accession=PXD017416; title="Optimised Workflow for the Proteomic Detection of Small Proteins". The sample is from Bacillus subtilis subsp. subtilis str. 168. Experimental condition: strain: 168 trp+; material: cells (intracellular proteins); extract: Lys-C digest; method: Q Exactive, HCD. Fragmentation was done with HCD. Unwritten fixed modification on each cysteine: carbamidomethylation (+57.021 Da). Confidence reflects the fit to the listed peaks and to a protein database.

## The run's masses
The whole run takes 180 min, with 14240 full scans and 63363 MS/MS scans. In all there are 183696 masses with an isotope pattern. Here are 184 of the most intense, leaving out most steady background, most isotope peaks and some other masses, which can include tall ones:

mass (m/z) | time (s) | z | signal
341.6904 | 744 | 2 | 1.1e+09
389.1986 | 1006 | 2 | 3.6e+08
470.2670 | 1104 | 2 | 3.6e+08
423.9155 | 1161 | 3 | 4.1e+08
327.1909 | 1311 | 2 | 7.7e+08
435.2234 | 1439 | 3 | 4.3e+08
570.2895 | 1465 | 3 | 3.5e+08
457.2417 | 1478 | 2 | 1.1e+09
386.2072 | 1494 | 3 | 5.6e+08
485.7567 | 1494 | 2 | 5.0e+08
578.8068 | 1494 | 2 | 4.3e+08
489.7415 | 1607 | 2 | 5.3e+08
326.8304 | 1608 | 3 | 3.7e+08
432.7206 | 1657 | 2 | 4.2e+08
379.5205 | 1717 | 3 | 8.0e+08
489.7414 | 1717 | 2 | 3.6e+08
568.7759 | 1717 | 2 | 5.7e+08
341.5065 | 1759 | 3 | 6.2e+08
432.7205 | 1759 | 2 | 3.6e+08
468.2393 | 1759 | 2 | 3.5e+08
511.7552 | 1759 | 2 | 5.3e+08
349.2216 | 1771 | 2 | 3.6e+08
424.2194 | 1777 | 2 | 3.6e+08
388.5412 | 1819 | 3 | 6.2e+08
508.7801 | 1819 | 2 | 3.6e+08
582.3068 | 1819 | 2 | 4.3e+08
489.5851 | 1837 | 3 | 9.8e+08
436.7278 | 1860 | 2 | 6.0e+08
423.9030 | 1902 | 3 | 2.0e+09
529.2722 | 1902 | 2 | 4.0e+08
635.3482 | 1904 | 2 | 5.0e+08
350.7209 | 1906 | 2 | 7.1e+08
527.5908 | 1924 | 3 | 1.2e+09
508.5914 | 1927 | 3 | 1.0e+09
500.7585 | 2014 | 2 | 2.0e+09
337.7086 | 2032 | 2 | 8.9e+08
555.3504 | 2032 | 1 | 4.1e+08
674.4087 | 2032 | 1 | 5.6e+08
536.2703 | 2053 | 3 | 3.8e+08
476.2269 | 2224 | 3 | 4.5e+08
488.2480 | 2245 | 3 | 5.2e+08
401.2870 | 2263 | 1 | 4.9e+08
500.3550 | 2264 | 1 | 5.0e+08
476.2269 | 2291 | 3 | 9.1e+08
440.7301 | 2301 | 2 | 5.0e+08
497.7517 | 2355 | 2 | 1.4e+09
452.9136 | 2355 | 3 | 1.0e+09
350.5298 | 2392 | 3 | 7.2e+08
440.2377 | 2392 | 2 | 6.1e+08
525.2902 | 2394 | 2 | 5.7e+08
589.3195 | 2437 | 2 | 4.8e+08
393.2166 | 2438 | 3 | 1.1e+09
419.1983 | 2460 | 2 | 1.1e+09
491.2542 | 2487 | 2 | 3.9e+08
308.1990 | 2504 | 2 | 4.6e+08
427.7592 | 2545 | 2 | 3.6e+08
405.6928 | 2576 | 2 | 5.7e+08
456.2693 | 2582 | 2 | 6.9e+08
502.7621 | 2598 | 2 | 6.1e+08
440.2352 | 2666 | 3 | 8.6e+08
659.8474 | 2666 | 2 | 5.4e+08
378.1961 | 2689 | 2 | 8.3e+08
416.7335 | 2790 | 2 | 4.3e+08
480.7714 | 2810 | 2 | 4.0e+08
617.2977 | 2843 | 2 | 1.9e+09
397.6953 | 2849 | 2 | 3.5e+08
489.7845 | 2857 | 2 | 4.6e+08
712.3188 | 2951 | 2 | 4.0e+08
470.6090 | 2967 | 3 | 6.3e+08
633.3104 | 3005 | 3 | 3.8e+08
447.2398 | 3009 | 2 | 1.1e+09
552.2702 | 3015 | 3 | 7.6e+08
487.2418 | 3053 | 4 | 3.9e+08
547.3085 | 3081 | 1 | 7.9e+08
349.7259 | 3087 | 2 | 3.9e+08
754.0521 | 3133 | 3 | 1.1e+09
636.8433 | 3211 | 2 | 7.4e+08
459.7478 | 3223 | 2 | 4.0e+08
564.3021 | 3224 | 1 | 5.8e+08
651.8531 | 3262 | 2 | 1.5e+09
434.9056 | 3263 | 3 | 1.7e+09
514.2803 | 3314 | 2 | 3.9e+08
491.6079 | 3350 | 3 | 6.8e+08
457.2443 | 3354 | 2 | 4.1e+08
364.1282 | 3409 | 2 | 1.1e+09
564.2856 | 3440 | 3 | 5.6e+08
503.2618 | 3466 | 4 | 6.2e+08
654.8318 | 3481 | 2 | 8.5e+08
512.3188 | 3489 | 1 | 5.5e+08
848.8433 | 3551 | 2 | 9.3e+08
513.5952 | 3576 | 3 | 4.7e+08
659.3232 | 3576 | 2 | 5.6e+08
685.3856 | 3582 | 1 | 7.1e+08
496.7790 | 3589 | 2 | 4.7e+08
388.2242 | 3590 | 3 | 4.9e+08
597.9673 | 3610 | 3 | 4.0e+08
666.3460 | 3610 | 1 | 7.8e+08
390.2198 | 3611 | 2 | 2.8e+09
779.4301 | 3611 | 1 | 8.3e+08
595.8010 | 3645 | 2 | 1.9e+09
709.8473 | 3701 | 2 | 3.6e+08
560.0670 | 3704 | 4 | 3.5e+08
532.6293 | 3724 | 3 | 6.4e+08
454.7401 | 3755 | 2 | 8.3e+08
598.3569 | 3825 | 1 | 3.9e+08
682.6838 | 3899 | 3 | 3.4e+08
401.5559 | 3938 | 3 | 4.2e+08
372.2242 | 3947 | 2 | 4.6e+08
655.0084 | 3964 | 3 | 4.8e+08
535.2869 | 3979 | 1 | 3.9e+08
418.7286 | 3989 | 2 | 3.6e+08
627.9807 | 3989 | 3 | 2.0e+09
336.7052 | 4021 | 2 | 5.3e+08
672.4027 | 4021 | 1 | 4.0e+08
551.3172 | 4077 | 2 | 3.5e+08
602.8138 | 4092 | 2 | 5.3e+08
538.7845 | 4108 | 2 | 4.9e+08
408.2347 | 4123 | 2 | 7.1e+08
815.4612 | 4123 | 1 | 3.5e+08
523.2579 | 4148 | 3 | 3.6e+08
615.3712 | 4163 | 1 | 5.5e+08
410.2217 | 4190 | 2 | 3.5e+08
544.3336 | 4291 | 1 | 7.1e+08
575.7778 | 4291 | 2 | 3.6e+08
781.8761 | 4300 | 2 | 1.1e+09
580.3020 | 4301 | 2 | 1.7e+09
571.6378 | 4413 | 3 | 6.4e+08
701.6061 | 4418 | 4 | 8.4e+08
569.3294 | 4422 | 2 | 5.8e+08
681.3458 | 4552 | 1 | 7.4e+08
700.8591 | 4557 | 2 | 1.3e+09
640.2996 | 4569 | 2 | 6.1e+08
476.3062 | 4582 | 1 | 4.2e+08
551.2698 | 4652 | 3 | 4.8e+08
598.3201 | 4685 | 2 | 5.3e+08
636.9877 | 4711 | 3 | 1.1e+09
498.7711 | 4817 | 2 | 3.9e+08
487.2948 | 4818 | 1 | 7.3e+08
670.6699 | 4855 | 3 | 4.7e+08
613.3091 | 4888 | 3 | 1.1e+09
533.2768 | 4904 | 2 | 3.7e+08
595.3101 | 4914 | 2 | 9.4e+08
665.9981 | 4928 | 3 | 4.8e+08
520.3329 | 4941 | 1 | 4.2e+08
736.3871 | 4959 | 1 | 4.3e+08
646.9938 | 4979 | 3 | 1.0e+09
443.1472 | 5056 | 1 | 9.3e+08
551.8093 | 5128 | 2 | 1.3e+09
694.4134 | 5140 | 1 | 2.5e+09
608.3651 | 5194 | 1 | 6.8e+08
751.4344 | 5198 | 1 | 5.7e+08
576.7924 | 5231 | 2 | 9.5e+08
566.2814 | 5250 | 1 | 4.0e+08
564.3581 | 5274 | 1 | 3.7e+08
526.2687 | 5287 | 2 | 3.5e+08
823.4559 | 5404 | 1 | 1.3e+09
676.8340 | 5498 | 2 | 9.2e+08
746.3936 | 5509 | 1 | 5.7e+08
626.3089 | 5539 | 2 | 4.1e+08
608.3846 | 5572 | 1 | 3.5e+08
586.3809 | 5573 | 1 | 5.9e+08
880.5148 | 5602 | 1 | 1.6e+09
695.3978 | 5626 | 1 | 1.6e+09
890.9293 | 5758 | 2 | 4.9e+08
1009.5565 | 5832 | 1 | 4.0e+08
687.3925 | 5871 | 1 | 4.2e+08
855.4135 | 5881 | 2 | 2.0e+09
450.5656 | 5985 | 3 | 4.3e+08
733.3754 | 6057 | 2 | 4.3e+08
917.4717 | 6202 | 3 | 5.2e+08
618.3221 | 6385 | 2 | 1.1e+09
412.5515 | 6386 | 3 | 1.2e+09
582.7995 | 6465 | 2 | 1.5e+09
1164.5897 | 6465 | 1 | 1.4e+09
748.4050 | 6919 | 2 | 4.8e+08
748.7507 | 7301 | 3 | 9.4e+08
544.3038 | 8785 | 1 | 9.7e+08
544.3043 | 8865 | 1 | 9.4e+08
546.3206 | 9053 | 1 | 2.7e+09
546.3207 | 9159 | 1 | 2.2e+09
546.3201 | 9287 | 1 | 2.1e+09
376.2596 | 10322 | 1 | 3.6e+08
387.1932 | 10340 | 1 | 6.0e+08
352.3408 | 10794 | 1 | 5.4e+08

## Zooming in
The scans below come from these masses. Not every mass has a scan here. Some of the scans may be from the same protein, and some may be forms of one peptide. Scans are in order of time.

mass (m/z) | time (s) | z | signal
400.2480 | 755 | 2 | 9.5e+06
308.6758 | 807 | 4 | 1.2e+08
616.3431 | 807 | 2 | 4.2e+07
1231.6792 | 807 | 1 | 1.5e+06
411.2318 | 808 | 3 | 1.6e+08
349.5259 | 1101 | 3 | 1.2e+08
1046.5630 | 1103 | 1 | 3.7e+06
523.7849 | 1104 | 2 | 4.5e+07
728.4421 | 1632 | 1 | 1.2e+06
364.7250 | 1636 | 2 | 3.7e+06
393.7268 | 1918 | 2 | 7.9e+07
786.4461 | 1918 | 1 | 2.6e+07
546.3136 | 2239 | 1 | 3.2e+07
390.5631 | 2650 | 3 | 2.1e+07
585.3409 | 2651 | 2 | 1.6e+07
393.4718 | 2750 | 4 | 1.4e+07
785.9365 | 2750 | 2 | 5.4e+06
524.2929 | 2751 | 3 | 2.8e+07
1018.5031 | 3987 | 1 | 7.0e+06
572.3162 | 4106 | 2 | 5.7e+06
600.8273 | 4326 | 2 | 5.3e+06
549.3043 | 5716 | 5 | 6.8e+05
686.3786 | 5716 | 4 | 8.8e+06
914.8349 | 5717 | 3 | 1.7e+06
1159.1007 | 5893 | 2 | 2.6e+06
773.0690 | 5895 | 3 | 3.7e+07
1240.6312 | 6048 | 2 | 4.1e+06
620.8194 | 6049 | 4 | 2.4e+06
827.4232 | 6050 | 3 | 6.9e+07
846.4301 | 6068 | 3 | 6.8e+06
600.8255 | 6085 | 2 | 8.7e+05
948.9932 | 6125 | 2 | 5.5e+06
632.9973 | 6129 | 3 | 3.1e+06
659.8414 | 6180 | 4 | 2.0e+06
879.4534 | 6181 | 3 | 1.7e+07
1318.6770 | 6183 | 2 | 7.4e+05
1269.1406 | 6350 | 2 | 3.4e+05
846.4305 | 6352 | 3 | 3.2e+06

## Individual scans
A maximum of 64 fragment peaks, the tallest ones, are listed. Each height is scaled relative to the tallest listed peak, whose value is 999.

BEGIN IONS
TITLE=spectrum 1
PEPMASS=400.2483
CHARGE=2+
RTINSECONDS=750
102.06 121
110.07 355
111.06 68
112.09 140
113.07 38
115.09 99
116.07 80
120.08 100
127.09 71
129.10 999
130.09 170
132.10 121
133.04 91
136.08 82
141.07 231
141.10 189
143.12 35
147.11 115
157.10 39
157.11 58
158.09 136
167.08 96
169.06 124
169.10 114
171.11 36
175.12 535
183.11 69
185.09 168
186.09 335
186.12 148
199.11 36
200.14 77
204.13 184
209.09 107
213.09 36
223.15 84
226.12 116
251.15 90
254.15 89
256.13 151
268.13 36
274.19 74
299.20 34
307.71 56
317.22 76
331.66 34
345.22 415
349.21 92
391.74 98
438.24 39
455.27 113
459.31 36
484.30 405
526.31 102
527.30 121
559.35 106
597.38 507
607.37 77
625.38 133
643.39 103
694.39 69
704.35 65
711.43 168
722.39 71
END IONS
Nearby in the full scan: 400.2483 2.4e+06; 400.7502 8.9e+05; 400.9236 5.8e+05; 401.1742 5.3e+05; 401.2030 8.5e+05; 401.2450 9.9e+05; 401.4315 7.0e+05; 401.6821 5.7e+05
Plausible peptides:
- ANIRAVR (90%)
Peak annotations: {"y1": 175.12, "y5-NH3": 597.38, "y3": 345.22, "y4-NH3": 484.30, "b2": 186.09, "y6-NH3": 711.43, "imm R-NH3": 112.09, "a2": 158.09, "b6": 625.38, "b2-NH3": 169.06, "b4": 455.27, "b5": 526.31, "prec-NH3^2": 391.74, "b6-H2O": 607.37, "y2": 274.19, "y1-H2O": 157.11, "y5^2": 307.71, "b4-NH3": 438.24, "y5-NH3^2": 299.20}

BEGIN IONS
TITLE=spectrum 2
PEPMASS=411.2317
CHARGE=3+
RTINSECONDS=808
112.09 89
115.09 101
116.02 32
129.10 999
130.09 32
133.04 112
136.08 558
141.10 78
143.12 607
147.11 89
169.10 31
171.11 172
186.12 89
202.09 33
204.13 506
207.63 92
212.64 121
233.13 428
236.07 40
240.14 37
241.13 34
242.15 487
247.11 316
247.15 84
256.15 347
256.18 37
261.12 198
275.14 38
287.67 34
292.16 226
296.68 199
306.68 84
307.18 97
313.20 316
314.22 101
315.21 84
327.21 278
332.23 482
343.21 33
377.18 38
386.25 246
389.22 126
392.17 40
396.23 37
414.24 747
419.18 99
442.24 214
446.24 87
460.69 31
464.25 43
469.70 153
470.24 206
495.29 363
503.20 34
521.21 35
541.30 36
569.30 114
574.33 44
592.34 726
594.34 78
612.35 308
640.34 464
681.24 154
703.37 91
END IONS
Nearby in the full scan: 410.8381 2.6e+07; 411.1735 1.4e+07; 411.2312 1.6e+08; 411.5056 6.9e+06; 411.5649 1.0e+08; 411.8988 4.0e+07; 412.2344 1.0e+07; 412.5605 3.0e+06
Plausible peptides:
- AVRSPEPYKGK (99%)
Peak annotations: {"y1-H2O": 129.10, "b4": 414.24, "y5": 592.34, "a2": 143.12, "imm Y": 136.08, "y2": 204.13, "y3": 332.23, "b6": 640.34, "int. PY-CO": 233.13, "y4": 495.29, "b5^2": 256.15, "a6": 612.35, "b3": 327.21, "a4": 386.25, "int. YK": 292.16, "y5^2": 296.68, "int. PY": 261.12, "b2": 171.11, "int. PYK": 389.22, "y3-H2O": 314.22, "b4^2": 207.63, "y6-H2O": 703.37, "imm R-NH3": 112.09, "y2-H2O": 186.12, "y1": 147.11, "int. PYKG": 446.24, "b5-H2O^2": 247.15, "int. VR": 256.18, "b4-H2O": 396.23, "int. VRS": 343.21, "y1-NH3": 130.09}

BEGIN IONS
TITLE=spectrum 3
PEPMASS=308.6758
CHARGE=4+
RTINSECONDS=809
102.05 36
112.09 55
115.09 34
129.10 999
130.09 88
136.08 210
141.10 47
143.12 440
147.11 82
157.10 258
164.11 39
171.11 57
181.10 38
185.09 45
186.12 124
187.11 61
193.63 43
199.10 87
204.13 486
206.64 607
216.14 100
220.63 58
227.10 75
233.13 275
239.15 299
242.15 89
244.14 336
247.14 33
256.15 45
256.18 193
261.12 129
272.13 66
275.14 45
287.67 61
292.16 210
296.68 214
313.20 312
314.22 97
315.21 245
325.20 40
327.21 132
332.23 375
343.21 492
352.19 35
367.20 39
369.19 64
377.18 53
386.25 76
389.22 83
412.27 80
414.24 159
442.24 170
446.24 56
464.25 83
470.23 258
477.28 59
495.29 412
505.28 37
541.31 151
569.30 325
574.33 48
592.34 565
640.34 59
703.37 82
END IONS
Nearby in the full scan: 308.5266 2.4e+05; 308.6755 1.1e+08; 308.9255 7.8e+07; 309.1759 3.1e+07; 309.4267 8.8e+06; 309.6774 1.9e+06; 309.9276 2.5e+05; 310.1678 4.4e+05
Same neutral mass as scan 2, in a different charge state and at about the same time. Shared peaks include scan 2's b5^2, b6, y1, y2, y3, y4, y5 and y5^2.
Plausible peptides:
- AVRSPEPYKGK (99%)
Peak annotations: {"y1-H2O": 129.10, "y5": 592.34, "int. VRS": 343.21, "y2": 204.13, "a2": 143.12, "y4": 495.29, "y3": 332.23, "int. RSPE": 470.23, "y5^2": 296.68, "imm Y": 136.08, "b4": 414.24, "b3": 327.21, "y2-H2O": 186.12, "y1-NH3": 130.09, "int. PYK": 389.22, "y1": 147.11, "y6-H2O": 703.37, "a4": 386.25, "y2-NH3": 187.11, "y4-H2O": 477.28, "b6": 640.34, "b2": 171.11, "int. PYKG": 446.24, "imm R-NH3": 112.09, "b5^2": 256.15, "int. VRS-H2O": 325.20, "b3^2": 164.11, "imm E": 102.05, "y6-H2O^2": 352.19, "b5-H2O^2": 247.14}

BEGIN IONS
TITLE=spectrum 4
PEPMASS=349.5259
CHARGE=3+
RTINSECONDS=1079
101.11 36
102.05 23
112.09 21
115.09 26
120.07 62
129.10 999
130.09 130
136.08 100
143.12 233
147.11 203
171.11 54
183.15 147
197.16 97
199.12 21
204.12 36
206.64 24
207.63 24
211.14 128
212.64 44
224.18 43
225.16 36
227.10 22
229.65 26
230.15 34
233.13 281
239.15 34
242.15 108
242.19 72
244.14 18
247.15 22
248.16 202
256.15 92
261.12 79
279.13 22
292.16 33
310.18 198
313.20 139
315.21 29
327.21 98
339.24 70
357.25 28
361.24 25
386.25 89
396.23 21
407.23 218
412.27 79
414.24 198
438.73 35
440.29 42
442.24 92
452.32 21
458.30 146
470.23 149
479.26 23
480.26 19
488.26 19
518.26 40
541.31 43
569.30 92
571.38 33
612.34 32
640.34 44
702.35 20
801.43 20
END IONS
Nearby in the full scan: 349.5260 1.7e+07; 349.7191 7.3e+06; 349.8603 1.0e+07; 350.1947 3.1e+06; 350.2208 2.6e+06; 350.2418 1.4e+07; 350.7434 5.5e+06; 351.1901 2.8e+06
Against scan 2, this peptide measures about 185.12 Da lighter. The peaks in common include scan 2's b2, b3, b4, b4^2, b5^2, b6 and y1. Shifted by that mass, divided by the ion's charge: scan 2's y4 to 310.18 (y2 here), y5 to 407.23 (y3 here), y5^2 to 204.12 (y3^2 here).
Plausible peptides:
- AVRSPEPYK (99%)
Peak annotations: {"y1-H2O": 129.10, "a2": 143.12, "y3": 407.23, "y1": 147.11, "y2": 310.18, "b4": 414.24, "int. RSPE": 470.23, "y1-NH3": 130.09, "imm Y": 136.08, "b3": 327.21, "b5^2": 256.15, "a4": 386.25, "b2": 171.11, "b6": 640.34, "y4-H2O": 518.26, "y3^2": 204.12, "imm K": 101.11, "y7^2": 438.73, "y2-H2O": 292.16, "a6": 612.34, "b4^2": 207.63, "imm E": 102.05, "y8-H2O^2": 479.26, "b5-H2O^2": 247.15, "b4-H2O": 396.23, "imm R-NH3": 112.09, "y8^2": 488.26}

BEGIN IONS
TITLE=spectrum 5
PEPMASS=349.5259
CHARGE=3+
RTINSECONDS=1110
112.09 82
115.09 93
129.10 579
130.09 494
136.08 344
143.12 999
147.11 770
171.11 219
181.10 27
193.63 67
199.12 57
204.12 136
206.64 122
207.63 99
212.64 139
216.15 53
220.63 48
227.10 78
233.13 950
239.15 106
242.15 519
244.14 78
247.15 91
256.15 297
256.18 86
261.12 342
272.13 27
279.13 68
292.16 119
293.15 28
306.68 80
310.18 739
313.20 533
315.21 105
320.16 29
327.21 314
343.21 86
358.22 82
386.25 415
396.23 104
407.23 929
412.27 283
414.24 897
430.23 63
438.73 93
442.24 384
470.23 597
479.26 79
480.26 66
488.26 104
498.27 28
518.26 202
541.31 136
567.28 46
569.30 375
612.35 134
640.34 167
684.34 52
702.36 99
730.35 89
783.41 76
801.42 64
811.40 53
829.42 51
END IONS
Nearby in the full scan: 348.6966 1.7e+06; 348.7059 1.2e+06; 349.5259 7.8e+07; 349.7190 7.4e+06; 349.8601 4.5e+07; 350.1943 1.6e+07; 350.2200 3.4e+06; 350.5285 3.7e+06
The same precursor as scan 4. Recurring here: scan 4's b5^2, b6, y1, y2, y3, y3^2, y7^2 and y8^2.
Plausible peptides:
- AVRSPEPYK (99%)
Peak annotations: {"a2": 143.12, "int. PY-CO": 233.13, "y3": 407.23, "b4": 414.24, "y1": 147.11, "y2": 310.18, "int. RSPE": 470.23, "y1-H2O": 129.10, "y1-NH3": 130.09, "a4": 386.25, "imm Y": 136.08, "int. PY": 261.12, "b3": 327.21, "b5^2": 256.15, "b2": 171.11, "y4-H2O": 518.26, "b6": 640.34, "y3^2": 204.12, "a6": 612.35, "y2-H2O": 292.16, "y8^2": 488.26, "b4-H2O": 396.23, "b4^2": 207.63, "y7^2": 438.73, "b5-H2O^2": 247.15, "int. VRS": 343.21, "int. VR": 256.18, "imm R-NH3": 112.09, "y8-H2O^2": 479.26, "int. PE": 227.10, "int. RS": 244.14, "int. RS-CO": 216.15, "y2-NH3": 293.15}

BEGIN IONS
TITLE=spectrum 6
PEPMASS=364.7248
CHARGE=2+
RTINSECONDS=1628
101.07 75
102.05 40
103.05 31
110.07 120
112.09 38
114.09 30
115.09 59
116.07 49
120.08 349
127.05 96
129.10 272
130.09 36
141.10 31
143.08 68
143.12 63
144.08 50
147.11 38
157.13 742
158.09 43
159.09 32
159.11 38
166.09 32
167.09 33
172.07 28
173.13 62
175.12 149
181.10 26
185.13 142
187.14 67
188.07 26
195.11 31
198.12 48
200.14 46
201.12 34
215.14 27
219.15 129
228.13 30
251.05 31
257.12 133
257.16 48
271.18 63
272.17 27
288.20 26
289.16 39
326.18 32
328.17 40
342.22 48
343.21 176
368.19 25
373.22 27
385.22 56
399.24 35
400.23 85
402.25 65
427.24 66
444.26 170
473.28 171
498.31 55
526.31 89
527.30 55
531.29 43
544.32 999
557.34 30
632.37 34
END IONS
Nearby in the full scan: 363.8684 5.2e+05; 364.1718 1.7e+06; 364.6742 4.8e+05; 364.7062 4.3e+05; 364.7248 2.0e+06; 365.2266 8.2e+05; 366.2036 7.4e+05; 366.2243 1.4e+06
Plausible peptides:
- AIAANIR (99%)
Peak annotations: {"y5": 544.32, "a2": 157.13, "y4": 473.28, "y1": 175.12, "b2": 185.13, "int. AAN": 257.12, "int. AA": 143.08, "y3": 402.25, "y2-NH3": 271.18, "int. AA-CO": 115.09, "y3-NH3": 385.22, "int. NI-CO": 200.14, "y1-NH3": 158.09, "imm R-NH3": 112.09, "int. NI": 228.13, "y2": 288.20}

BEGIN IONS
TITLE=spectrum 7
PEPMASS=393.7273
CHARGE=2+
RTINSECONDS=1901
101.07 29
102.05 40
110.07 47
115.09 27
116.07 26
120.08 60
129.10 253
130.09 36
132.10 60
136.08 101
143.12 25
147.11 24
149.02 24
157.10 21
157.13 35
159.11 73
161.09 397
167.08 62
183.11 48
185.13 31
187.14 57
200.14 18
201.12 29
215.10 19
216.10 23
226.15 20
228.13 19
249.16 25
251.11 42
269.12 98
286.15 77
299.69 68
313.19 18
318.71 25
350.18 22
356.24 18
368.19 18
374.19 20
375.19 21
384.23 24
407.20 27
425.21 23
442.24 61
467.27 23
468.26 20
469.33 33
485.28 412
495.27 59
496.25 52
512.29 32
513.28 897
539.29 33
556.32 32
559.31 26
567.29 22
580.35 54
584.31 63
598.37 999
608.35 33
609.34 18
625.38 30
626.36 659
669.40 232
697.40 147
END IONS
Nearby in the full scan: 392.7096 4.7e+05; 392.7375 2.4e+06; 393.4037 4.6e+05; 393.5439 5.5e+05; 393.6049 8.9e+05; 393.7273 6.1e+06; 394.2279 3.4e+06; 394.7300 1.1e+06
Plausible peptides:
- ERVGAIAA (98%)
Peak annotations: {"a6": 598.37, "b5": 513.28, "b6": 626.36, "a5": 485.28, "y2": 161.09, "int. VG-CO": 129.10, "a7": 669.40, "b7": 697.40, "b2-NH3": 269.12, "b2": 286.15, "b4": 442.24, "b5-H2O": 495.27, "b5-NH3": 496.25, "a1": 102.05, "int. AI-CO": 157.13, "b6-H2O": 608.35, "int. AI": 185.13, "int. RVGA": 384.23, "b4-NH3": 425.21, "int. VG": 157.10, "int. VGA": 228.13, "int. GAIA": 313.19, "b3-NH3": 368.19}

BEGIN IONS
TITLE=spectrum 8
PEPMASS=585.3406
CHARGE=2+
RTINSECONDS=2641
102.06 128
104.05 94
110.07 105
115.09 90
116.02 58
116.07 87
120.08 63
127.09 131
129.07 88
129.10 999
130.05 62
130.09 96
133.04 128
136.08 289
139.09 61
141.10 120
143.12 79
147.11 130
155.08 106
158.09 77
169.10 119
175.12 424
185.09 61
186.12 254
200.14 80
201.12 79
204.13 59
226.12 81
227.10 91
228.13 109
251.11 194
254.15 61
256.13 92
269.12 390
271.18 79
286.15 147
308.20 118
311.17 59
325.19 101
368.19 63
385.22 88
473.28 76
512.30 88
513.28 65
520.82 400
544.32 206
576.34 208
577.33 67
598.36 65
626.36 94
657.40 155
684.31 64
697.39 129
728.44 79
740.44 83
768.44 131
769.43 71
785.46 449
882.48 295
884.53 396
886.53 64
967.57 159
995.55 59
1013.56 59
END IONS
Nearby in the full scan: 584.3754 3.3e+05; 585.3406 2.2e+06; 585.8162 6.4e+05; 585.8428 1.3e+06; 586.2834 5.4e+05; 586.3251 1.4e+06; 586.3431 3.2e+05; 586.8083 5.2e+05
Against scan 7, this peptide measures about 383.23 Da heavier. The peaks in common include scan 7's b2, b5, b6 and b7. Moved by the same mass: that scan's y2 to 544.32 (y5 here).
Plausible peptides:
- ERVGAIAANIR (99%)
Peak annotations: {"y8": 785.46, "y1": 175.12, "y10^2": 520.82, "y9": 884.53, "b2-NH3": 269.12, "b9": 882.48, "prec-H2O^2": 576.34, "y5": 544.32, "a10": 967.57, "y6": 657.40, "b2": 286.15, "b8": 768.44, "b7": 697.39, "a1": 102.06, "int. NI": 228.13, "b6": 626.36, "int. GA": 129.07, "y10-NH3^2": 512.30, "b3": 385.22, "a8": 740.44, "int. NI-CO": 200.14, "y7": 728.44, "y2-NH3": 271.18, "y1-NH3": 158.09, "y4": 473.28, "b5": 513.28, "a6": 598.36, "b3-NH3": 368.19, "b10": 995.55}

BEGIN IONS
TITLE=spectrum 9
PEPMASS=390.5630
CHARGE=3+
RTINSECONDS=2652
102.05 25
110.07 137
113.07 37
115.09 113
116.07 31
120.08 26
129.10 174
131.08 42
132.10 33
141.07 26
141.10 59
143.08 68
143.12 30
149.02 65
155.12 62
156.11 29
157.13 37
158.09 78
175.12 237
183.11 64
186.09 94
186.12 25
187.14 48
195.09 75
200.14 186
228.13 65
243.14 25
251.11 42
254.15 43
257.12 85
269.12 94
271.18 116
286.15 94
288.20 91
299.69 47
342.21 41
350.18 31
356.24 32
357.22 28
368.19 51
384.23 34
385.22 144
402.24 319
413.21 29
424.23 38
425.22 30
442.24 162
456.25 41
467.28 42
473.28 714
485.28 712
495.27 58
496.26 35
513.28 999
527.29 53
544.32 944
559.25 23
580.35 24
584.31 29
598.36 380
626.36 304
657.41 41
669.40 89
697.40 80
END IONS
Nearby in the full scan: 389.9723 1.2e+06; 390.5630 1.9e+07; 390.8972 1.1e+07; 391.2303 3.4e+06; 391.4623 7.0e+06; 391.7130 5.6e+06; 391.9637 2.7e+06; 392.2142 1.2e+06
The same neutral mass as scan 8, at another charge and at about the same time. Shared peaks include scan 8's b3, b5, b6, b7, y1, y4, y5 and y6.
Plausible peptides:
- ERVGAIAANIR (99%)
Peak annotations: {"b5": 513.28, "y5": 544.32, "y4": 473.28, "a5": 485.28, "a6": 598.36, "y3": 402.24, "b6": 626.36, "y1": 175.12, "int. NI-CO": 200.14, "b4": 442.24, "b3": 385.22, "y2-NH3": 271.18, "int. AA-CO": 115.09, "b2": 286.15, "int. AN": 186.09, "b2-NH3": 269.12, "y2": 288.20, "a7": 669.40, "int. AAN": 257.12, "b7": 697.40, "y1-NH3": 158.09, "int. AA": 143.08, "int. NI": 228.13, "b5-H2O": 495.27, "y5-NH3": 527.29, "b3-NH3": 368.19, "y6": 657.41, "y4-NH3": 456.25, "b4-H2O": 424.23, "y3-H2O": 384.23, "b4-NH3": 425.22, "a3": 357.22, "a1": 102.05}

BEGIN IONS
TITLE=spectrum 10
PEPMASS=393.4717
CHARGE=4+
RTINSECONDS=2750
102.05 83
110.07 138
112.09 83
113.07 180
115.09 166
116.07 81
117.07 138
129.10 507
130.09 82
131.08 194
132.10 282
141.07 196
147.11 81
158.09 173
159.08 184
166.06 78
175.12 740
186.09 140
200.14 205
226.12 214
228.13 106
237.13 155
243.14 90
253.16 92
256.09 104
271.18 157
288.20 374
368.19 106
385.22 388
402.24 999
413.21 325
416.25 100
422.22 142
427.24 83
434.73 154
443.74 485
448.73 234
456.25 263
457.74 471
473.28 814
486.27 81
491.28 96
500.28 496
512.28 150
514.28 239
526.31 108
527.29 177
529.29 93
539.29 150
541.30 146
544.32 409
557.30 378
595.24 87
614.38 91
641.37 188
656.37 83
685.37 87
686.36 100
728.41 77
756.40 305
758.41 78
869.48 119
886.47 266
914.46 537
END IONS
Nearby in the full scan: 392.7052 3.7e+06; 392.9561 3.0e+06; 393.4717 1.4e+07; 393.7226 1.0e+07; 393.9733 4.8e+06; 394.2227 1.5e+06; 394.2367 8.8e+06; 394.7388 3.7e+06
Compared with scan 9, this peptide measures about 401.19 Da heavier. The peaks in common include scan 9's y1, y2, y3, y4 and y5. Shifted by that mass: that scan's b5 to 914.46 (b9 here).
Plausible peptides:
- GTDKERVGAIAANIR (99%)
Peak annotations: {"y3": 402.24, "y4": 473.28, "y1": 175.12, "b9": 914.46, "b9^2": 457.74, "y5": 544.32, "y3-NH3": 385.22, "y2": 288.20, "b8-H2O^2": 413.21, "a9": 886.47, "y4-NH3": 456.25, "b10^2": 514.28, "b9-H2O^2": 448.73, "int. NI-CO": 200.14, "b2-H2O": 141.07, "a2": 131.08, "b2": 159.08, "y5-NH3": 527.29, "y1-NH3": 158.09, "y2-NH3": 271.18, "b8^2": 422.22, "int. AN": 186.09, "int. NI": 228.13, "b3-H2O": 256.09, "imm R-NH3": 112.09, "imm E": 102.05}

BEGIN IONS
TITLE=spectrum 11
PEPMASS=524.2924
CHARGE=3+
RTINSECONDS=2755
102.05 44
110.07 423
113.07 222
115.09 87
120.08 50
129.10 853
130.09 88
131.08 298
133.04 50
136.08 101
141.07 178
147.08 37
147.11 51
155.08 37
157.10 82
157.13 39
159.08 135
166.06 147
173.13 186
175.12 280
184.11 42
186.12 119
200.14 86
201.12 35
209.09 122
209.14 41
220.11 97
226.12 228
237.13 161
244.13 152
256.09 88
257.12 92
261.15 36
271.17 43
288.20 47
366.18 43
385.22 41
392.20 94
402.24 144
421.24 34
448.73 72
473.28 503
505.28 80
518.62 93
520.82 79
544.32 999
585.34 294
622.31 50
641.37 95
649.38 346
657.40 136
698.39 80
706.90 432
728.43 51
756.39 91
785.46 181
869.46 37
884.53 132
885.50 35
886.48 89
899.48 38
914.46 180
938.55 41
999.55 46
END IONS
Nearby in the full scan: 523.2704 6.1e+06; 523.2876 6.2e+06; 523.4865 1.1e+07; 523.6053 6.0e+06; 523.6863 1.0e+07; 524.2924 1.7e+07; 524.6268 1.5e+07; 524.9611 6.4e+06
The same neutral mass as scan 10, at another charge and at about the same time. The peaks in common include that scan's b2, b9, y1, y2, y3, y4 and y5.
Plausible peptides:
- GTDKERVGAIAANIR (99%)
Peak annotations: {"y5": 544.32, "int. VG-CO": 129.10, "y4": 473.28, "y13^2": 706.90, "y12^2": 649.38, "a2": 131.08, "y11^2": 585.34, "y1": 175.12, "y8": 785.46, "b9": 914.46, "b2-H2O": 141.07, "int. DK": 244.13, "y3": 402.24, "y6": 657.40, "b2": 159.08, "y9": 884.53, "int. AAN": 257.12, "b3-H2O": 256.09, "int. VG": 157.10, "y13-NH3^2": 698.39, "y14^3": 505.28, "y10^2": 520.82, "b9-H2O^2": 448.73, "y2": 288.20, "imm E": 102.05, "y2-NH3": 271.17, "y3-NH3": 385.22}

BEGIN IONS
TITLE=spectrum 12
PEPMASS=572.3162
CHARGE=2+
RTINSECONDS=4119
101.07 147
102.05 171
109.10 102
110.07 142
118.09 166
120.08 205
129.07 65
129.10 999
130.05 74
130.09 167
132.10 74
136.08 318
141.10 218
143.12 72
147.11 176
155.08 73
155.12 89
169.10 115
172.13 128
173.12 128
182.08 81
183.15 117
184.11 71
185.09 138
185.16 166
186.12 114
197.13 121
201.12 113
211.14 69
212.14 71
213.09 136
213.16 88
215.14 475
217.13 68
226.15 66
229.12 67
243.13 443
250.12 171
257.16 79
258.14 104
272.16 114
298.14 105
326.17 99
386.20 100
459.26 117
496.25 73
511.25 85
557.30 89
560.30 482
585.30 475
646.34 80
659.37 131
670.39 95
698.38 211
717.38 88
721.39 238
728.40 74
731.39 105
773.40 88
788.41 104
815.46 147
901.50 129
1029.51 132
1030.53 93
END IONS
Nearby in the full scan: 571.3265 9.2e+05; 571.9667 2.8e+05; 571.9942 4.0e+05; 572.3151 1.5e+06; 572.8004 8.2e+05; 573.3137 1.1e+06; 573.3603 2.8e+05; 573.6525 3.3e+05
Plausible peptides:
- IEIEVPSQTK (98%)
Peak annotations: {"y1-H2O": 129.10, "y5": 560.30, "a2": 215.14, "b2": 243.13, "y1": 147.11, "imm E": 102.05, "y1-NH3": 130.09, "imm Q": 101.07, "y6": 659.37, "y8": 901.50, "y7": 788.41, "int. EVP": 326.17, "y9": 1030.53}

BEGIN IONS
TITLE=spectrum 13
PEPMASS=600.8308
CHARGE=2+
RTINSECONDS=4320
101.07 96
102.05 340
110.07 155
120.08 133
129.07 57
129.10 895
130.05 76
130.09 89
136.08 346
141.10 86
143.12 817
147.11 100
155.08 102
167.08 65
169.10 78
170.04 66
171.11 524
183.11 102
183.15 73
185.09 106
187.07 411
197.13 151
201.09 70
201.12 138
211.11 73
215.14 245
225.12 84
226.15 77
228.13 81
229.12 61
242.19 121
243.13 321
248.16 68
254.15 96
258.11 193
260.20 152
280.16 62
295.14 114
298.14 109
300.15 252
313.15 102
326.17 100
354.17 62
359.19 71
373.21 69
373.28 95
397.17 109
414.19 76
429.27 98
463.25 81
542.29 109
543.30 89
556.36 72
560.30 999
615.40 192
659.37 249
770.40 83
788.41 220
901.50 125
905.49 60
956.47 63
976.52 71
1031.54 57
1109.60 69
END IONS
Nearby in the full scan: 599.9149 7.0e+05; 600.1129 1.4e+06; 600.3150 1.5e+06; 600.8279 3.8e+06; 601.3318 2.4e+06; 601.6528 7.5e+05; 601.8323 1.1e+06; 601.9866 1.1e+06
Compared with scan 12, the neutral mass is about 57.03 Da heavier. The peaks in common include scan 12's y1, y5, y6, y7 and y8. Shifted by that mass: scan 12's b2 to 300.15 (b3 here).
Plausible peptides:
- GIEIEVPSQTK (90%)
Peak annotations: {"y5": 560.30, "y1-H2O": 129.10, "a2": 143.12, "b2": 171.11, "imm E": 102.05, "b3": 300.15, "y6": 659.37, "y7": 788.41, "y8": 901.50, "int. PSQ-H2O": 295.14, "int. PSQ": 313.15, "y1": 147.11, "int. EVP": 326.17, "imm Q": 101.07, "y1-NH3": 130.09, "y7-H2O": 770.40, "y4": 463.25, "int. PSQT": 414.19, "y3-NH3": 359.19, "y2": 248.16}

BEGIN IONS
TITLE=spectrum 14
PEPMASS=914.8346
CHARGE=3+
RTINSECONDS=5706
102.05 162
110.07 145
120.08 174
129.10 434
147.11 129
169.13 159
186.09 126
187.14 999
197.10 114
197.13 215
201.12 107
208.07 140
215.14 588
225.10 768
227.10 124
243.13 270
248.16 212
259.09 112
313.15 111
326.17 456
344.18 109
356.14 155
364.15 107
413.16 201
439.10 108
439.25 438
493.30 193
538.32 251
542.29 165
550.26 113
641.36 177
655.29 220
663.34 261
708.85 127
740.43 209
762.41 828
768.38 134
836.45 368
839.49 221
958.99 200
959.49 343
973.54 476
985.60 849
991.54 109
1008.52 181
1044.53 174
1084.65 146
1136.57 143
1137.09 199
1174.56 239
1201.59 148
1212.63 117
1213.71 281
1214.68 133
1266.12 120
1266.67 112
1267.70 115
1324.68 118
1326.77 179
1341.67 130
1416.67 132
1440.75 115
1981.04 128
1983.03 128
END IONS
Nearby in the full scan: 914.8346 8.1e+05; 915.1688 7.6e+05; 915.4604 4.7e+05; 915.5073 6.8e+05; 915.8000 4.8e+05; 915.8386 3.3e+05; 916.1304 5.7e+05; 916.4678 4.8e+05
Plausible peptides:
- SHPVEIVPEEGIEIEVPSQTKVVVK (90%)
Peak annotations: {"y9": 985.60, "b7": 762.41, "b2": 225.10, "int. PVE": 326.17, "int. PVEI": 439.25, "y1-H2O": 129.10, "y11": 1213.71, "b6": 663.34, "int. PVEIV": 538.32, "b11": 1174.56, "int. PEEGIE": 655.29, "int. PEEG": 413.16, "y9^2": 493.30, "y12": 1326.77, "int. PSQTKV": 641.36, "int. PSQTK": 542.29, "imm E": 102.05, "int. PEE": 356.14, "y10": 1084.65, "imm H": 110.07, "b13": 1416.67, "y1": 147.11, "y18": 1981.04, "b13^2": 708.85, "a2": 197.10, "b5": 550.26, "int. PSQ": 313.15}

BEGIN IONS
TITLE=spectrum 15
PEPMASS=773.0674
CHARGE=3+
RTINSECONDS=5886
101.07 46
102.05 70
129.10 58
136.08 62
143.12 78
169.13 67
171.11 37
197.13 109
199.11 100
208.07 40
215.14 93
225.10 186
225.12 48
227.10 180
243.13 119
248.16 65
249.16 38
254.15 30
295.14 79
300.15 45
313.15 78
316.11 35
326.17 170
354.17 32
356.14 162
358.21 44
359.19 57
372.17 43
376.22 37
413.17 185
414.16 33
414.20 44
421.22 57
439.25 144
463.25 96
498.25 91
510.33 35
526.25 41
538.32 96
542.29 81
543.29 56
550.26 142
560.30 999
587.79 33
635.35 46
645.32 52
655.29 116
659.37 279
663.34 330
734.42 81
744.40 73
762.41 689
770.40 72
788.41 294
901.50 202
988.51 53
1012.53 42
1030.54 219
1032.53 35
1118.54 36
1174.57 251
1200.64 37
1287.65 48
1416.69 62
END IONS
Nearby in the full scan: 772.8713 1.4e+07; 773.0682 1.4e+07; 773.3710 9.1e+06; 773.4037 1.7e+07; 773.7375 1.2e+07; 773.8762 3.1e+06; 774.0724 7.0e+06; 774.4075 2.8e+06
Compared with scan 14, this peptide measures about 425.30 Da lighter. The peaks in common include scan 14's b2, b5, b6, b7, b11 and b13. Moved by the same mass: that scan's y9 to 560.30 (y5 here), y11 to 788.41 (y7 here).
Plausible peptides:
- SHPVEIVPEEGIEIEVPSQTK (99%)
Peak annotations: {"y5": 560.30, "b7": 762.41, "b6": 663.34, "y7": 788.41, "y6": 659.37, "b11": 1174.57, "y9": 1030.54, "y8": 901.50, "b2": 225.10, "int. PEEG": 413.17, "int. PE": 227.10, "int. PVE": 326.17, "int. PEE": 356.14, "int. PVEI": 439.25, "b5": 550.26, "int. EI": 243.13, "int. PEEGIE": 655.29, "int. PV": 197.13, "int. PE-CO": 199.11, "y4": 463.25, "int. PVEIV": 538.32, "int. EI-CO": 215.14, "y5-H2O": 542.29, "a7": 734.42, "int. PSQ-H2O": 295.14, "int. PSQ": 313.15, "int. GI-CO": 143.12, "b7-H2O": 744.40, "y7-H2O": 770.40, "imm E": 102.05, "int. PV-CO": 169.13, "y2": 248.16, "b13": 1416.69, "y1-H2O": 129.10, "b4": 421.22, "y3-NH3": 359.19, "b9": 988.51, "int. EI-H2O": 225.12, "b12": 1287.65, "imm Q": 101.07, "a6": 635.35, "int. EGI": 300.15, "y3-H2O": 358.21, "int. PSQT": 414.20, "int. EIE": 372.17, "y9-H2O": 1012.53, "int. PEEGI": 526.25, "int. GI": 171.11, "y3": 376.22, "y11": 1200.64, "int. EEG": 316.11, "b11^2": 587.79, "int. EIE-H2O": 354.17}

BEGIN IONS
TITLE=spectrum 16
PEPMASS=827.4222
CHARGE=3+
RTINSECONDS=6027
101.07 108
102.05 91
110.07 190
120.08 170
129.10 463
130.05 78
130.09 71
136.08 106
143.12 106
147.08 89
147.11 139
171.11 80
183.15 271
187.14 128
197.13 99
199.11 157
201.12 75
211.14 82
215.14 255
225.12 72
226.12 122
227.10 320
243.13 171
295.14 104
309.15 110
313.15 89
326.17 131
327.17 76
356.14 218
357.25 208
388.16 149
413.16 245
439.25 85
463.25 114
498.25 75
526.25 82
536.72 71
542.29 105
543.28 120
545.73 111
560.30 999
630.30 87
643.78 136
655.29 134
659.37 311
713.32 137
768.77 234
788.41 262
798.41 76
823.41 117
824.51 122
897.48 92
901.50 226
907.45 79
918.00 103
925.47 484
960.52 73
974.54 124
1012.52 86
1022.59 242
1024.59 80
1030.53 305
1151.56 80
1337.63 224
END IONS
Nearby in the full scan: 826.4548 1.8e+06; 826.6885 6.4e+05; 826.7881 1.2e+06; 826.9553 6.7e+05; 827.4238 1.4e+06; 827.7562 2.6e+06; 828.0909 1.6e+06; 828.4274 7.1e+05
Relative to scan 15, the neutral mass is about 163.06 Da heavier. Recurring here: that scan's y4, y5, y6, y7, y8 and y9. Moved by the same mass: that scan's b2 to 388.16 (b3 here), b5 to 713.32 (b6 here), b7 to 925.47 (b8 here), b9 to 1151.56 (b10 here), b11 to 1337.63 (b12 here).
Plausible peptides:
- YSHPVEIVPEEGIEIEVPSQTK (99%)
Peak annotations: {"y5": 560.30, "b8": 925.47, "y1-H2O": 129.10, "int. PE": 227.10, "y6": 659.37, "y9": 1030.53, "y7": 788.41, "int. EI-CO": 215.14, "int. PEEG": 413.16, "y8": 901.50, "b12": 1337.63, "int. PEE": 356.14, "imm H": 110.07, "int. EI": 243.13, "int. PE-CO": 199.11, "b3": 388.16, "y1": 147.11, "b6": 713.32, "int. PEEGIE": 655.29, "int. PVE": 326.17, "y5-NH3": 543.28, "y4": 463.25, "imm Q": 101.07, "imm Y": 136.08, "int. GI-CO": 143.12, "y5-H2O": 542.29, "int. PSQ-H2O": 295.14, "int. PV": 197.13, "a8": 897.48, "imm E": 102.05, "int. PSQ": 313.15, "y9-H2O": 1012.52, "int. PVEI": 439.25, "int. GI": 171.11, "b10": 1151.56, "b8-H2O": 907.45, "int. EI-H2O": 225.12, "y1-NH3": 130.09}

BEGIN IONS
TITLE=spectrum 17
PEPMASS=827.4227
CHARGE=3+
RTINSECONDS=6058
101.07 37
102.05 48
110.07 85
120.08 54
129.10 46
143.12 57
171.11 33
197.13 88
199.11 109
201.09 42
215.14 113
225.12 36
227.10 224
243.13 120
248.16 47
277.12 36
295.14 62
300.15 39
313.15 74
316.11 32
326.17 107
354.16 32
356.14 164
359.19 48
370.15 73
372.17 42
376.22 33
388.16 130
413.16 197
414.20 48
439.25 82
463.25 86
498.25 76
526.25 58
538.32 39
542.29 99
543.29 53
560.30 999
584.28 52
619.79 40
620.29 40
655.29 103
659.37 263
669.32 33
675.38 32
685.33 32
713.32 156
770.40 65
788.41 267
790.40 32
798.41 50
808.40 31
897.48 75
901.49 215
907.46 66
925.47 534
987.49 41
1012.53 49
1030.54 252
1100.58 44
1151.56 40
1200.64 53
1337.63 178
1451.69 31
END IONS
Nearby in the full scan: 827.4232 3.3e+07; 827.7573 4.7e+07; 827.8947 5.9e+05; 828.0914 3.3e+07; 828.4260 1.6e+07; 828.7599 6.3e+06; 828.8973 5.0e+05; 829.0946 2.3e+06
Same precursor as scan 16. Shared peaks include that scan's b10, b12, y4, y5, y6, y7, y8 and y9.
Plausible peptides:
- YSHPVEIVPEEGIEIEVPSQTK (99%)
Peak annotations: {"y5": 560.30, "b8": 925.47, "y7": 788.41, "y6": 659.37, "y9": 1030.54, "int. PE": 227.10, "y8": 901.49, "int. PEEG": 413.16, "b12": 1337.63, "int. PEE": 356.14, "b6": 713.32, "b3": 388.16, "int. EI": 243.13, "int. EI-CO": 215.14, "int. PE-CO": 199.11, "int. PVE": 326.17, "int. PEEGIE": 655.29, "y5-H2O": 542.29, "int. PV": 197.13, "y4": 463.25, "imm H": 110.07, "int. PVEI": 439.25, "a8": 897.48, "int. PSQ": 313.15, "b3-H2O": 370.15, "b8-H2O": 907.46, "y7-H2O": 770.40, "int. PSQ-H2O": 295.14, "int. PEEGI": 526.25, "int. GI-CO": 143.12, "y11": 1200.64, "b5": 584.28, "y9-H2O": 1012.53, "y3-NH3": 359.19, "imm E": 102.05, "int. PSQT": 414.20, "y2": 248.16, "y1-H2O": 129.10, "int. EIE": 372.17, "b10": 1151.56, "int. PVEIV": 538.32, "int. EGI": 300.15, "imm Q": 101.07, "int. EI-H2O": 225.12, "b12^2": 669.32, "y3": 376.22, "int. GI": 171.11, "int. EIE-H2O": 354.16, "a6": 685.33, "int. EEG": 316.11}

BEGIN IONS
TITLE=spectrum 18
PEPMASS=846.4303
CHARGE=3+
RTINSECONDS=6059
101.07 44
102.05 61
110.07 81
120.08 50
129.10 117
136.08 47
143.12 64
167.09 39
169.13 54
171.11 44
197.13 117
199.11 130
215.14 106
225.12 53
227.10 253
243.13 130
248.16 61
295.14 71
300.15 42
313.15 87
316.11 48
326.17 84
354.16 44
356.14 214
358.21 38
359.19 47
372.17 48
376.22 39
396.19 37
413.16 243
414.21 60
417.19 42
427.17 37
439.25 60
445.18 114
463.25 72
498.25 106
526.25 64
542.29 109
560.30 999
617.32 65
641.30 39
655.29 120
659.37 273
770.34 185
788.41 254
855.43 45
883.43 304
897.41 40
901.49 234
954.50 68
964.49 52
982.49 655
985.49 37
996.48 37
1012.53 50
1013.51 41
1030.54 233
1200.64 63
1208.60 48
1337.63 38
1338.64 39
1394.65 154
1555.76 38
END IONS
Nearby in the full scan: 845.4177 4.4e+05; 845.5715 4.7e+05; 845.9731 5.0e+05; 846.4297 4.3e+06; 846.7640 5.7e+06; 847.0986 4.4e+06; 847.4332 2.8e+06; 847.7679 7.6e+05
Compared with scan 17, this peptide measures about 57.02 Da heavier. The peaks in common include that scan's y3, y4, y5, y6, y7, y8, y9 and y11. Shifted by that mass: that scan's b3 to 445.18 (b4 here), b5 to 641.30 (b6 here), b6 to 770.34 (b7 here), b8 to 982.49 (b9 here), b10 to 1208.60 (b11 here).
Plausible peptides:
- GYSHPVEIVPEEGIEIEVPSQTK (99%)
Peak annotations: {"y5": 560.30, "b9": 982.49, "b8": 883.43, "y6": 659.37, "y7": 788.41, "int. PE": 227.10, "int. PEEG": 413.16, "y8": 901.49, "y9": 1030.54, "int. PEE": 356.14, "b7": 770.34, "b13": 1394.65, "int. EI": 243.13, "int. PE-CO": 199.11, "int. PEEGIE": 655.29, "y1-H2O": 129.10, "int. PV": 197.13, "b4": 445.18, "y5-H2O": 542.29, "int. EI-CO": 215.14, "int. PSQ": 313.15, "int. PVE": 326.17, "imm H": 110.07, "y4": 463.25, "int. PSQ-H2O": 295.14, "a9": 954.50, "int. GI-CO": 143.12, "int. PEEGI": 526.25, "y11": 1200.64, "imm E": 102.05, "y2": 248.16, "int. PVEI": 439.25, "int. PV-CO": 169.13, "int. EI-H2O": 225.12, "b9-H2O": 964.49, "y9-H2O": 1012.53, "int. EIE": 372.17, "int. EEG": 316.11, "b11": 1208.60, "imm Y": 136.08, "y3-NH3": 359.19, "a8": 855.43, "int. GI": 171.11, "int. EIE-H2O": 354.16, "imm Q": 101.07, "int. EGI": 300.15, "a4": 417.19, "y9-NH3": 1013.51, "y3": 376.22, "b6": 641.30, "b12 13C": 1338.64, "y3-H2O": 358.21, "y14": 1555.76, "b12": 1337.63, "b4-H2O": 427.17}

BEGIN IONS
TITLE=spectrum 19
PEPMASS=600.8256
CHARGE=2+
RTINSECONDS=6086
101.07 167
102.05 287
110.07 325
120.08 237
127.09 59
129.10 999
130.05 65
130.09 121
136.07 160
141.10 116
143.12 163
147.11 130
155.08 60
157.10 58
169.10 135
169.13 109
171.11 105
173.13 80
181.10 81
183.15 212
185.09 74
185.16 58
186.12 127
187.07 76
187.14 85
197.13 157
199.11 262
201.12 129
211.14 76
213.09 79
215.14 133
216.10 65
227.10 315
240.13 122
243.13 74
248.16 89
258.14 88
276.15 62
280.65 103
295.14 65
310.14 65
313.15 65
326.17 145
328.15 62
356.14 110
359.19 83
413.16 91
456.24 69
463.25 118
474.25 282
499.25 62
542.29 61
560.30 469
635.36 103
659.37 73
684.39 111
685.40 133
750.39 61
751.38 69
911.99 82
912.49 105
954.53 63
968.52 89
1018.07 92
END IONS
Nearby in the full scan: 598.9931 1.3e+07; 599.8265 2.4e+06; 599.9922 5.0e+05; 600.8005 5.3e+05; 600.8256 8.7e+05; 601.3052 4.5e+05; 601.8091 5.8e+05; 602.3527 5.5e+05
Same precursor as scan 13, but 29 min later. Recurring here: scan 13's b2, y1, y2, y4, y5 and y6.
Plausible peptides:
- GIEIEVPSQTK (99%)
Peak annotations: {"y1-H2O": 129.10, "y5": 560.30, "imm E": 102.05, "imm Q": 101.07, "a2": 143.12, "y1": 147.11, "y1-NH3": 130.09, "y4": 463.25, "b2": 171.11, "y5^2": 280.65, "y2": 248.16, "y3-NH3": 359.19, "y6": 659.37, "y5-H2O": 542.29}

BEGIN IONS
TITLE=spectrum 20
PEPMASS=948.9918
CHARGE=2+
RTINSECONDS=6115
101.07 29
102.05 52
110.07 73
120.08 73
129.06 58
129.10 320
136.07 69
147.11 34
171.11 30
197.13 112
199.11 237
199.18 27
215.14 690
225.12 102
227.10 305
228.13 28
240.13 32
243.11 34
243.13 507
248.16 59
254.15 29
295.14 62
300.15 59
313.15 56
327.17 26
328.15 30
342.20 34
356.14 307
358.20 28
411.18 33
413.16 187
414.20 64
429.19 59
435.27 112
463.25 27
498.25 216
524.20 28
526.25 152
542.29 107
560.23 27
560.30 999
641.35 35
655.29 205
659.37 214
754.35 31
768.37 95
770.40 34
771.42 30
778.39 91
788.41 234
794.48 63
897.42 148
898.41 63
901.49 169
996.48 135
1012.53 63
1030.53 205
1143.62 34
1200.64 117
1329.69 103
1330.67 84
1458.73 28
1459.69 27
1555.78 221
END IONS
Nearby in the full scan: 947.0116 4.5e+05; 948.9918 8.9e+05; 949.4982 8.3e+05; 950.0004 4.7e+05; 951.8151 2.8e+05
Relative to scan 15, the neutral mass is about 420.21 Da lighter. Recurring here: scan 15's y2, y4, y5, y6, y7, y8, y9 and y11. Shifted by that mass: that scan's b6 to 243.13 (b2 here), b7 to 342.20 (b3 here), b11 to 754.35 (b7 here), b13 to 996.48 (b9 here).
Plausible peptides:
- EIVPEEGIEIEVPSQTK (99%)
Peak annotations: {"y5": 560.30, "a2": 215.14, "b2": 243.13, "y1-H2O": 129.10, "int. PEE": 356.14, "int. PE": 227.10, "int. PE-CO": 199.11, "y7": 788.41, "y14": 1555.78, "y6": 659.37, "y9": 1030.53, "int. PEEGIE": 655.29, "int. PEEG": 413.16, "y8": 901.49, "int. PEEGI": 526.25, "b9": 996.48, "y11": 1200.64, "int. VP": 197.13, "y5-H2O": 542.29, "y12": 1329.69, "b2-H2O": 225.12, "y14^2": 778.39, "int. PSQT": 414.20, "y9-H2O": 1012.53, "int. PSQ-H2O": 295.14, "int. EGI": 300.15, "y2": 248.16, "int. EEGI": 429.19, "int. PSQ": 313.15, "a1": 102.05, "y6-H2O": 641.35, "b3": 342.20, "y10": 1143.62, "y1": 147.11, "y7-H2O": 770.40, "b7": 754.35, "int. GI": 171.11, "imm Q": 101.07, "y13": 1458.73, "y3-H2O": 358.20, "y4": 463.25}

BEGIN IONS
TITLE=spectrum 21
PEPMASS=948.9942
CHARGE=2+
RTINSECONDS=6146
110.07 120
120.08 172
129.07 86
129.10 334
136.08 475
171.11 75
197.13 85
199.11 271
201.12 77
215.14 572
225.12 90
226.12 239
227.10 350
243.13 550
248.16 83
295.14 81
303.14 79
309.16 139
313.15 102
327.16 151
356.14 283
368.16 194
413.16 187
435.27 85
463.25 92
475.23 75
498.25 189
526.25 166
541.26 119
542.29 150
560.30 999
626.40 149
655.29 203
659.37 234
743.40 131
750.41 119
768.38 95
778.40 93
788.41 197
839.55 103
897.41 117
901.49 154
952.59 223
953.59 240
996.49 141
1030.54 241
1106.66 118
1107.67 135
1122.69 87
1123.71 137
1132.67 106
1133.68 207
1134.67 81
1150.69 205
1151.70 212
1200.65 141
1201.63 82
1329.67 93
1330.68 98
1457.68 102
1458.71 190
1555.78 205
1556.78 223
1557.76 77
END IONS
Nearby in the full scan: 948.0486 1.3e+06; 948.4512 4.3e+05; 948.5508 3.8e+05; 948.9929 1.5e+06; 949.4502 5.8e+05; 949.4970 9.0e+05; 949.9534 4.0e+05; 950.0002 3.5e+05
The same precursor as scan 20. Shared peaks include scan 20's y7, y8, y9, y11, y12, y13, y14 and y14^2.
Plausible peptides:
- EIVPEEGIEIEVPSQTK (99%)
Peak annotations: {"y5": 560.30, "a2": 215.14, "b2": 243.13, "y1-H2O": 129.10, "int. PEE": 356.14, "y9": 1030.54, "y6": 659.37, "y14 13C": 1556.78, "y14": 1555.78, "int. PEEGIE": 655.29, "y7": 788.41, "y13": 1458.71, "int. PEEG": 413.16, "int. PEEGI": 526.25, "y8": 901.49, "y5-H2O": 542.29, "b9": 996.49, "y11": 1200.65, "int. PSQ": 313.15, "y12 13C": 1330.68, "y14^2": 778.40, "y12": 1329.67, "y4": 463.25, "b2-H2O": 225.12, "y2": 248.16, "int. PSQ-H2O": 295.14}

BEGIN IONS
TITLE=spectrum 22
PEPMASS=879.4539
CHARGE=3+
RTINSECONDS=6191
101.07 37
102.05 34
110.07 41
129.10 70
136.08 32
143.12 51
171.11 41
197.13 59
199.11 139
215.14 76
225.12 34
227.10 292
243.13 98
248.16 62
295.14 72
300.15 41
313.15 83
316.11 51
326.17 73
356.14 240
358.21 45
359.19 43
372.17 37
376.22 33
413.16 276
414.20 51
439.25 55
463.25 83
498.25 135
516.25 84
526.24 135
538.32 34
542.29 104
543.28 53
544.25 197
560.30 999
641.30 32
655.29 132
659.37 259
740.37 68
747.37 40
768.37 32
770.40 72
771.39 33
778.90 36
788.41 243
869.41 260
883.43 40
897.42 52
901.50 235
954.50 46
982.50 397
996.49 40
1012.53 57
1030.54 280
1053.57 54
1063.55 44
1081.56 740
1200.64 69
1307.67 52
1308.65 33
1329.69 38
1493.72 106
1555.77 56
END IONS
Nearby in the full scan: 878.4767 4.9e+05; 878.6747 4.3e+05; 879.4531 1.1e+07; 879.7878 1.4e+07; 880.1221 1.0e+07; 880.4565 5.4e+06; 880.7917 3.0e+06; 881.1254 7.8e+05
Compared with scan 18, the neutral mass is about 99.07 Da heavier. Shared peaks include scan 18's y4, y5, y6, y7, y8, y9, y11 and y14. Shifted by that mass: that scan's b4 to 544.25 (b5 here), b6 to 740.37 (b7 here), b7 to 869.41 (b8 here), b8 to 982.50 (b9 here), b9 to 1081.56 (b10 here).
Plausible peptides:
- VGYSHPVEIVPEEGIEIEVPSQTK (99%)
Peak annotations: {"y5": 560.30, "b10": 1081.56, "b9": 982.50, "int. PE": 227.10, "y9": 1030.54, "int. PEEG": 413.16, "b8": 869.41, "y6": 659.37, "y7": 788.41, "int. PEE": 356.14, "y8": 901.50, "b5": 544.25, "int. PE-CO": 199.11, "b5-H2O": 526.24, "int. PEEGIE": 655.29, "b14": 1493.72, "y5-H2O": 542.29, "int. EI": 243.13, "a5": 516.25, "y4": 463.25, "int. PSQ": 313.15, "int. EI-CO": 215.14, "int. PVE": 326.17, "y7-H2O": 770.40, "int. PSQ-H2O": 295.14, "a2": 129.10, "y11": 1200.64, "b7": 740.37, "y2": 248.16, "int. PV": 197.13, "y9-H2O": 1012.53, "y14": 1555.77, "int. PVEI": 439.25, "a10": 1053.57, "b12": 1307.67, "int. GI-CO": 143.12, "int. PSQT": 414.20, "int. EEG": 316.11, "a9": 954.50, "y3-H2O": 358.21, "b10-H2O": 1063.55, "y3-NH3": 359.19, "int. EGI": 300.15, "imm H": 110.07, "int. GI": 171.11, "b14^2": 747.37, "y12": 1329.69, "imm Q": 101.07, "int. EIE": 372.17, "imm E": 102.05, "int. PVEIV": 538.32, "int. EI-H2O": 225.12, "y3": 376.22, "b6": 641.30, "imm Y": 136.08}

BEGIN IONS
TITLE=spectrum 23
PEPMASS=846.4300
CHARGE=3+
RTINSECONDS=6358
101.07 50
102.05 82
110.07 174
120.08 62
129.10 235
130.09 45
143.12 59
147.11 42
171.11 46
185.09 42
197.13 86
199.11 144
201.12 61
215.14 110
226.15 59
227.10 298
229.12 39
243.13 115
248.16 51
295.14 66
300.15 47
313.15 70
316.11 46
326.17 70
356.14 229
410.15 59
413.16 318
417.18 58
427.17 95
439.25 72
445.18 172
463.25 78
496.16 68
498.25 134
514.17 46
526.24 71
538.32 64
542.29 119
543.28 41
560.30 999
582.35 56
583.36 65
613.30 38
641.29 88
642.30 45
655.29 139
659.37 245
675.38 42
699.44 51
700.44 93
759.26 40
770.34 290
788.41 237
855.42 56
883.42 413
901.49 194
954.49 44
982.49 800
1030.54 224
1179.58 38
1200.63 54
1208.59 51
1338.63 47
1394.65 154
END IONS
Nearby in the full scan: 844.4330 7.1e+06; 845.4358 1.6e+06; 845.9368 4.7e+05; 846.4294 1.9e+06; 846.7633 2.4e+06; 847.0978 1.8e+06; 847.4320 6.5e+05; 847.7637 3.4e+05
The same precursor as scan 18, but 5 min later. Recurring here: scan 18's y2, y4, y5, y6, y7, y8, y9 and y11.
Plausible peptides:
- GYSHPVEIVPEEGIEIEVPSQTK (99%)
Peak annotations: {"y5": 560.30, "b9": 982.49, "b8": 883.42, "int. PEEG": 413.16, "int. PE": 227.10, "b7": 770.34, "y6": 659.37, "y7": 788.41, "y1-H2O": 129.10, "int. PEE": 356.14, "y9": 1030.54, "y8": 901.49, "imm H": 110.07, "b4": 445.18, "b13": 1394.65, "int. PE-CO": 199.11, "int. PEEGIE": 655.29, "y5-H2O": 542.29, "int. EI": 243.13, "int. EI-CO": 215.14, "b4-H2O": 427.17, "int. PV": 197.13, "imm E": 102.05, "y4": 463.25, "int. PVEI": 439.25, "int. PEEGI": 526.24, "int. PVE": 326.17, "int. PSQ": 313.15, "int. PSQ-H2O": 295.14, "int. VE-CO": 201.12, "int. GI-CO": 143.12, "y11": 1200.63, "y2": 248.16, "b11": 1208.59, "imm Q": 101.07, "int. EGI": 300.15, "int. GI": 171.11, "int. EEG": 316.11, "y1-NH3": 130.09, "a9": 954.49, "y1": 147.11, "int. PS": 185.09, "int. VE": 229.12}

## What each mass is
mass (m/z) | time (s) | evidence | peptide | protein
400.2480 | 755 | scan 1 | ANIRAVR | rplF
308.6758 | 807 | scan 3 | AVRSPEPYKGK | rplF
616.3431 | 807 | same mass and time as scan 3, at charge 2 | AVRSPEPYKGK | rplF
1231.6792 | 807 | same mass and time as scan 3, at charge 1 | AVRSPEPYKGK | rplF
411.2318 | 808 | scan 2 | AVRSPEPYKGK | rplF
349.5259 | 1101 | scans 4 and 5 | AVRSPEPYK | rplF
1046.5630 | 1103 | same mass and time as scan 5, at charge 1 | AVRSPEPYK | rplF
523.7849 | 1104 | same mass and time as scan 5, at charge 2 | AVRSPEPYK | rplF
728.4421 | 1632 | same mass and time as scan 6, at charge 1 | AIAANIR | rplF
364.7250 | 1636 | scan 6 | AIAANIR | rplF
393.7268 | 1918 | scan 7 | ERVGAIAA | rplF
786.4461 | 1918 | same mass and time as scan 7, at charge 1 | ERVGAIAA | rplF
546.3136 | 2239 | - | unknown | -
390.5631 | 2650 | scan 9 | ERVGAIAANIR | rplF
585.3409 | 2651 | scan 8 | ERVGAIAANIR | rplF
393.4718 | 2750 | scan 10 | GTDKERVGAIAANIR | rplF
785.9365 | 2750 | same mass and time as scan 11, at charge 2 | GTDKERVGAIAANIR | rplF
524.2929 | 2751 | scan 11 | GTDKERVGAIAANIR | rplF
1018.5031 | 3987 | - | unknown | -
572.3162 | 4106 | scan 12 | IEIEVPSQTK | rplF
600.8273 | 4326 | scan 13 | GIEIEVPSQTK | rplF
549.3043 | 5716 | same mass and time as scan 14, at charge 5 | SHPVEIVPEEGIEIEVPSQTKVVVK | rplF
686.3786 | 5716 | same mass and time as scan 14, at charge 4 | SHPVEIVPEEGIEIEVPSQTKVVVK | rplF
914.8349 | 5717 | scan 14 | SHPVEIVPEEGIEIEVPSQTKVVVK | rplF
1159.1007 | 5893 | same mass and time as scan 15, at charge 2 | SHPVEIVPEEGIEIEVPSQTK | rplF
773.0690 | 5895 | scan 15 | SHPVEIVPEEGIEIEVPSQTK | rplF
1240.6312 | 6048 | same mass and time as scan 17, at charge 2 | YSHPVEIVPEEGIEIEVPSQTK | rplF
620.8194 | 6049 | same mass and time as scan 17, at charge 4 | YSHPVEIVPEEGIEIEVPSQTK | rplF
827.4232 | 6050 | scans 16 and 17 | YSHPVEIVPEEGIEIEVPSQTK | rplF
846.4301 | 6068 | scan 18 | GYSHPVEIVPEEGIEIEVPSQTK | rplF
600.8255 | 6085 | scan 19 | GIEIEVPSQTK | rplF
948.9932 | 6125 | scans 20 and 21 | EIVPEEGIEIEVPSQTK | rplF
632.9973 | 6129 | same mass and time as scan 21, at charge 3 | EIVPEEGIEIEVPSQTK | rplF
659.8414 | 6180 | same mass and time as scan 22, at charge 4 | VGYSHPVEIVPEEGIEIEVPSQTK | rplF
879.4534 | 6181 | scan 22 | VGYSHPVEIVPEEGIEIEVPSQTK | rplF
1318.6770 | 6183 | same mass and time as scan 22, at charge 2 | VGYSHPVEIVPEEGIEIEVPSQTK | rplF
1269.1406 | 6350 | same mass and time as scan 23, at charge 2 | GYSHPVEIVPEEGIEIEVPSQTK | rplF
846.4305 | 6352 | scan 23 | GYSHPVEIVPEEGIEIEVPSQTK | rplF

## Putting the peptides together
- Scans 1, 2, 3, 4, 5, 6, 7, 8, 9, 10, 11, 12, 13, 14, 15, 16, 17, 18, 19, 20, 21, 22 and 23: 15 peptides of Large ribosomal subunit protein uL6 (rplF, P46898). These scans cover residues 108-161 of its 179 residues.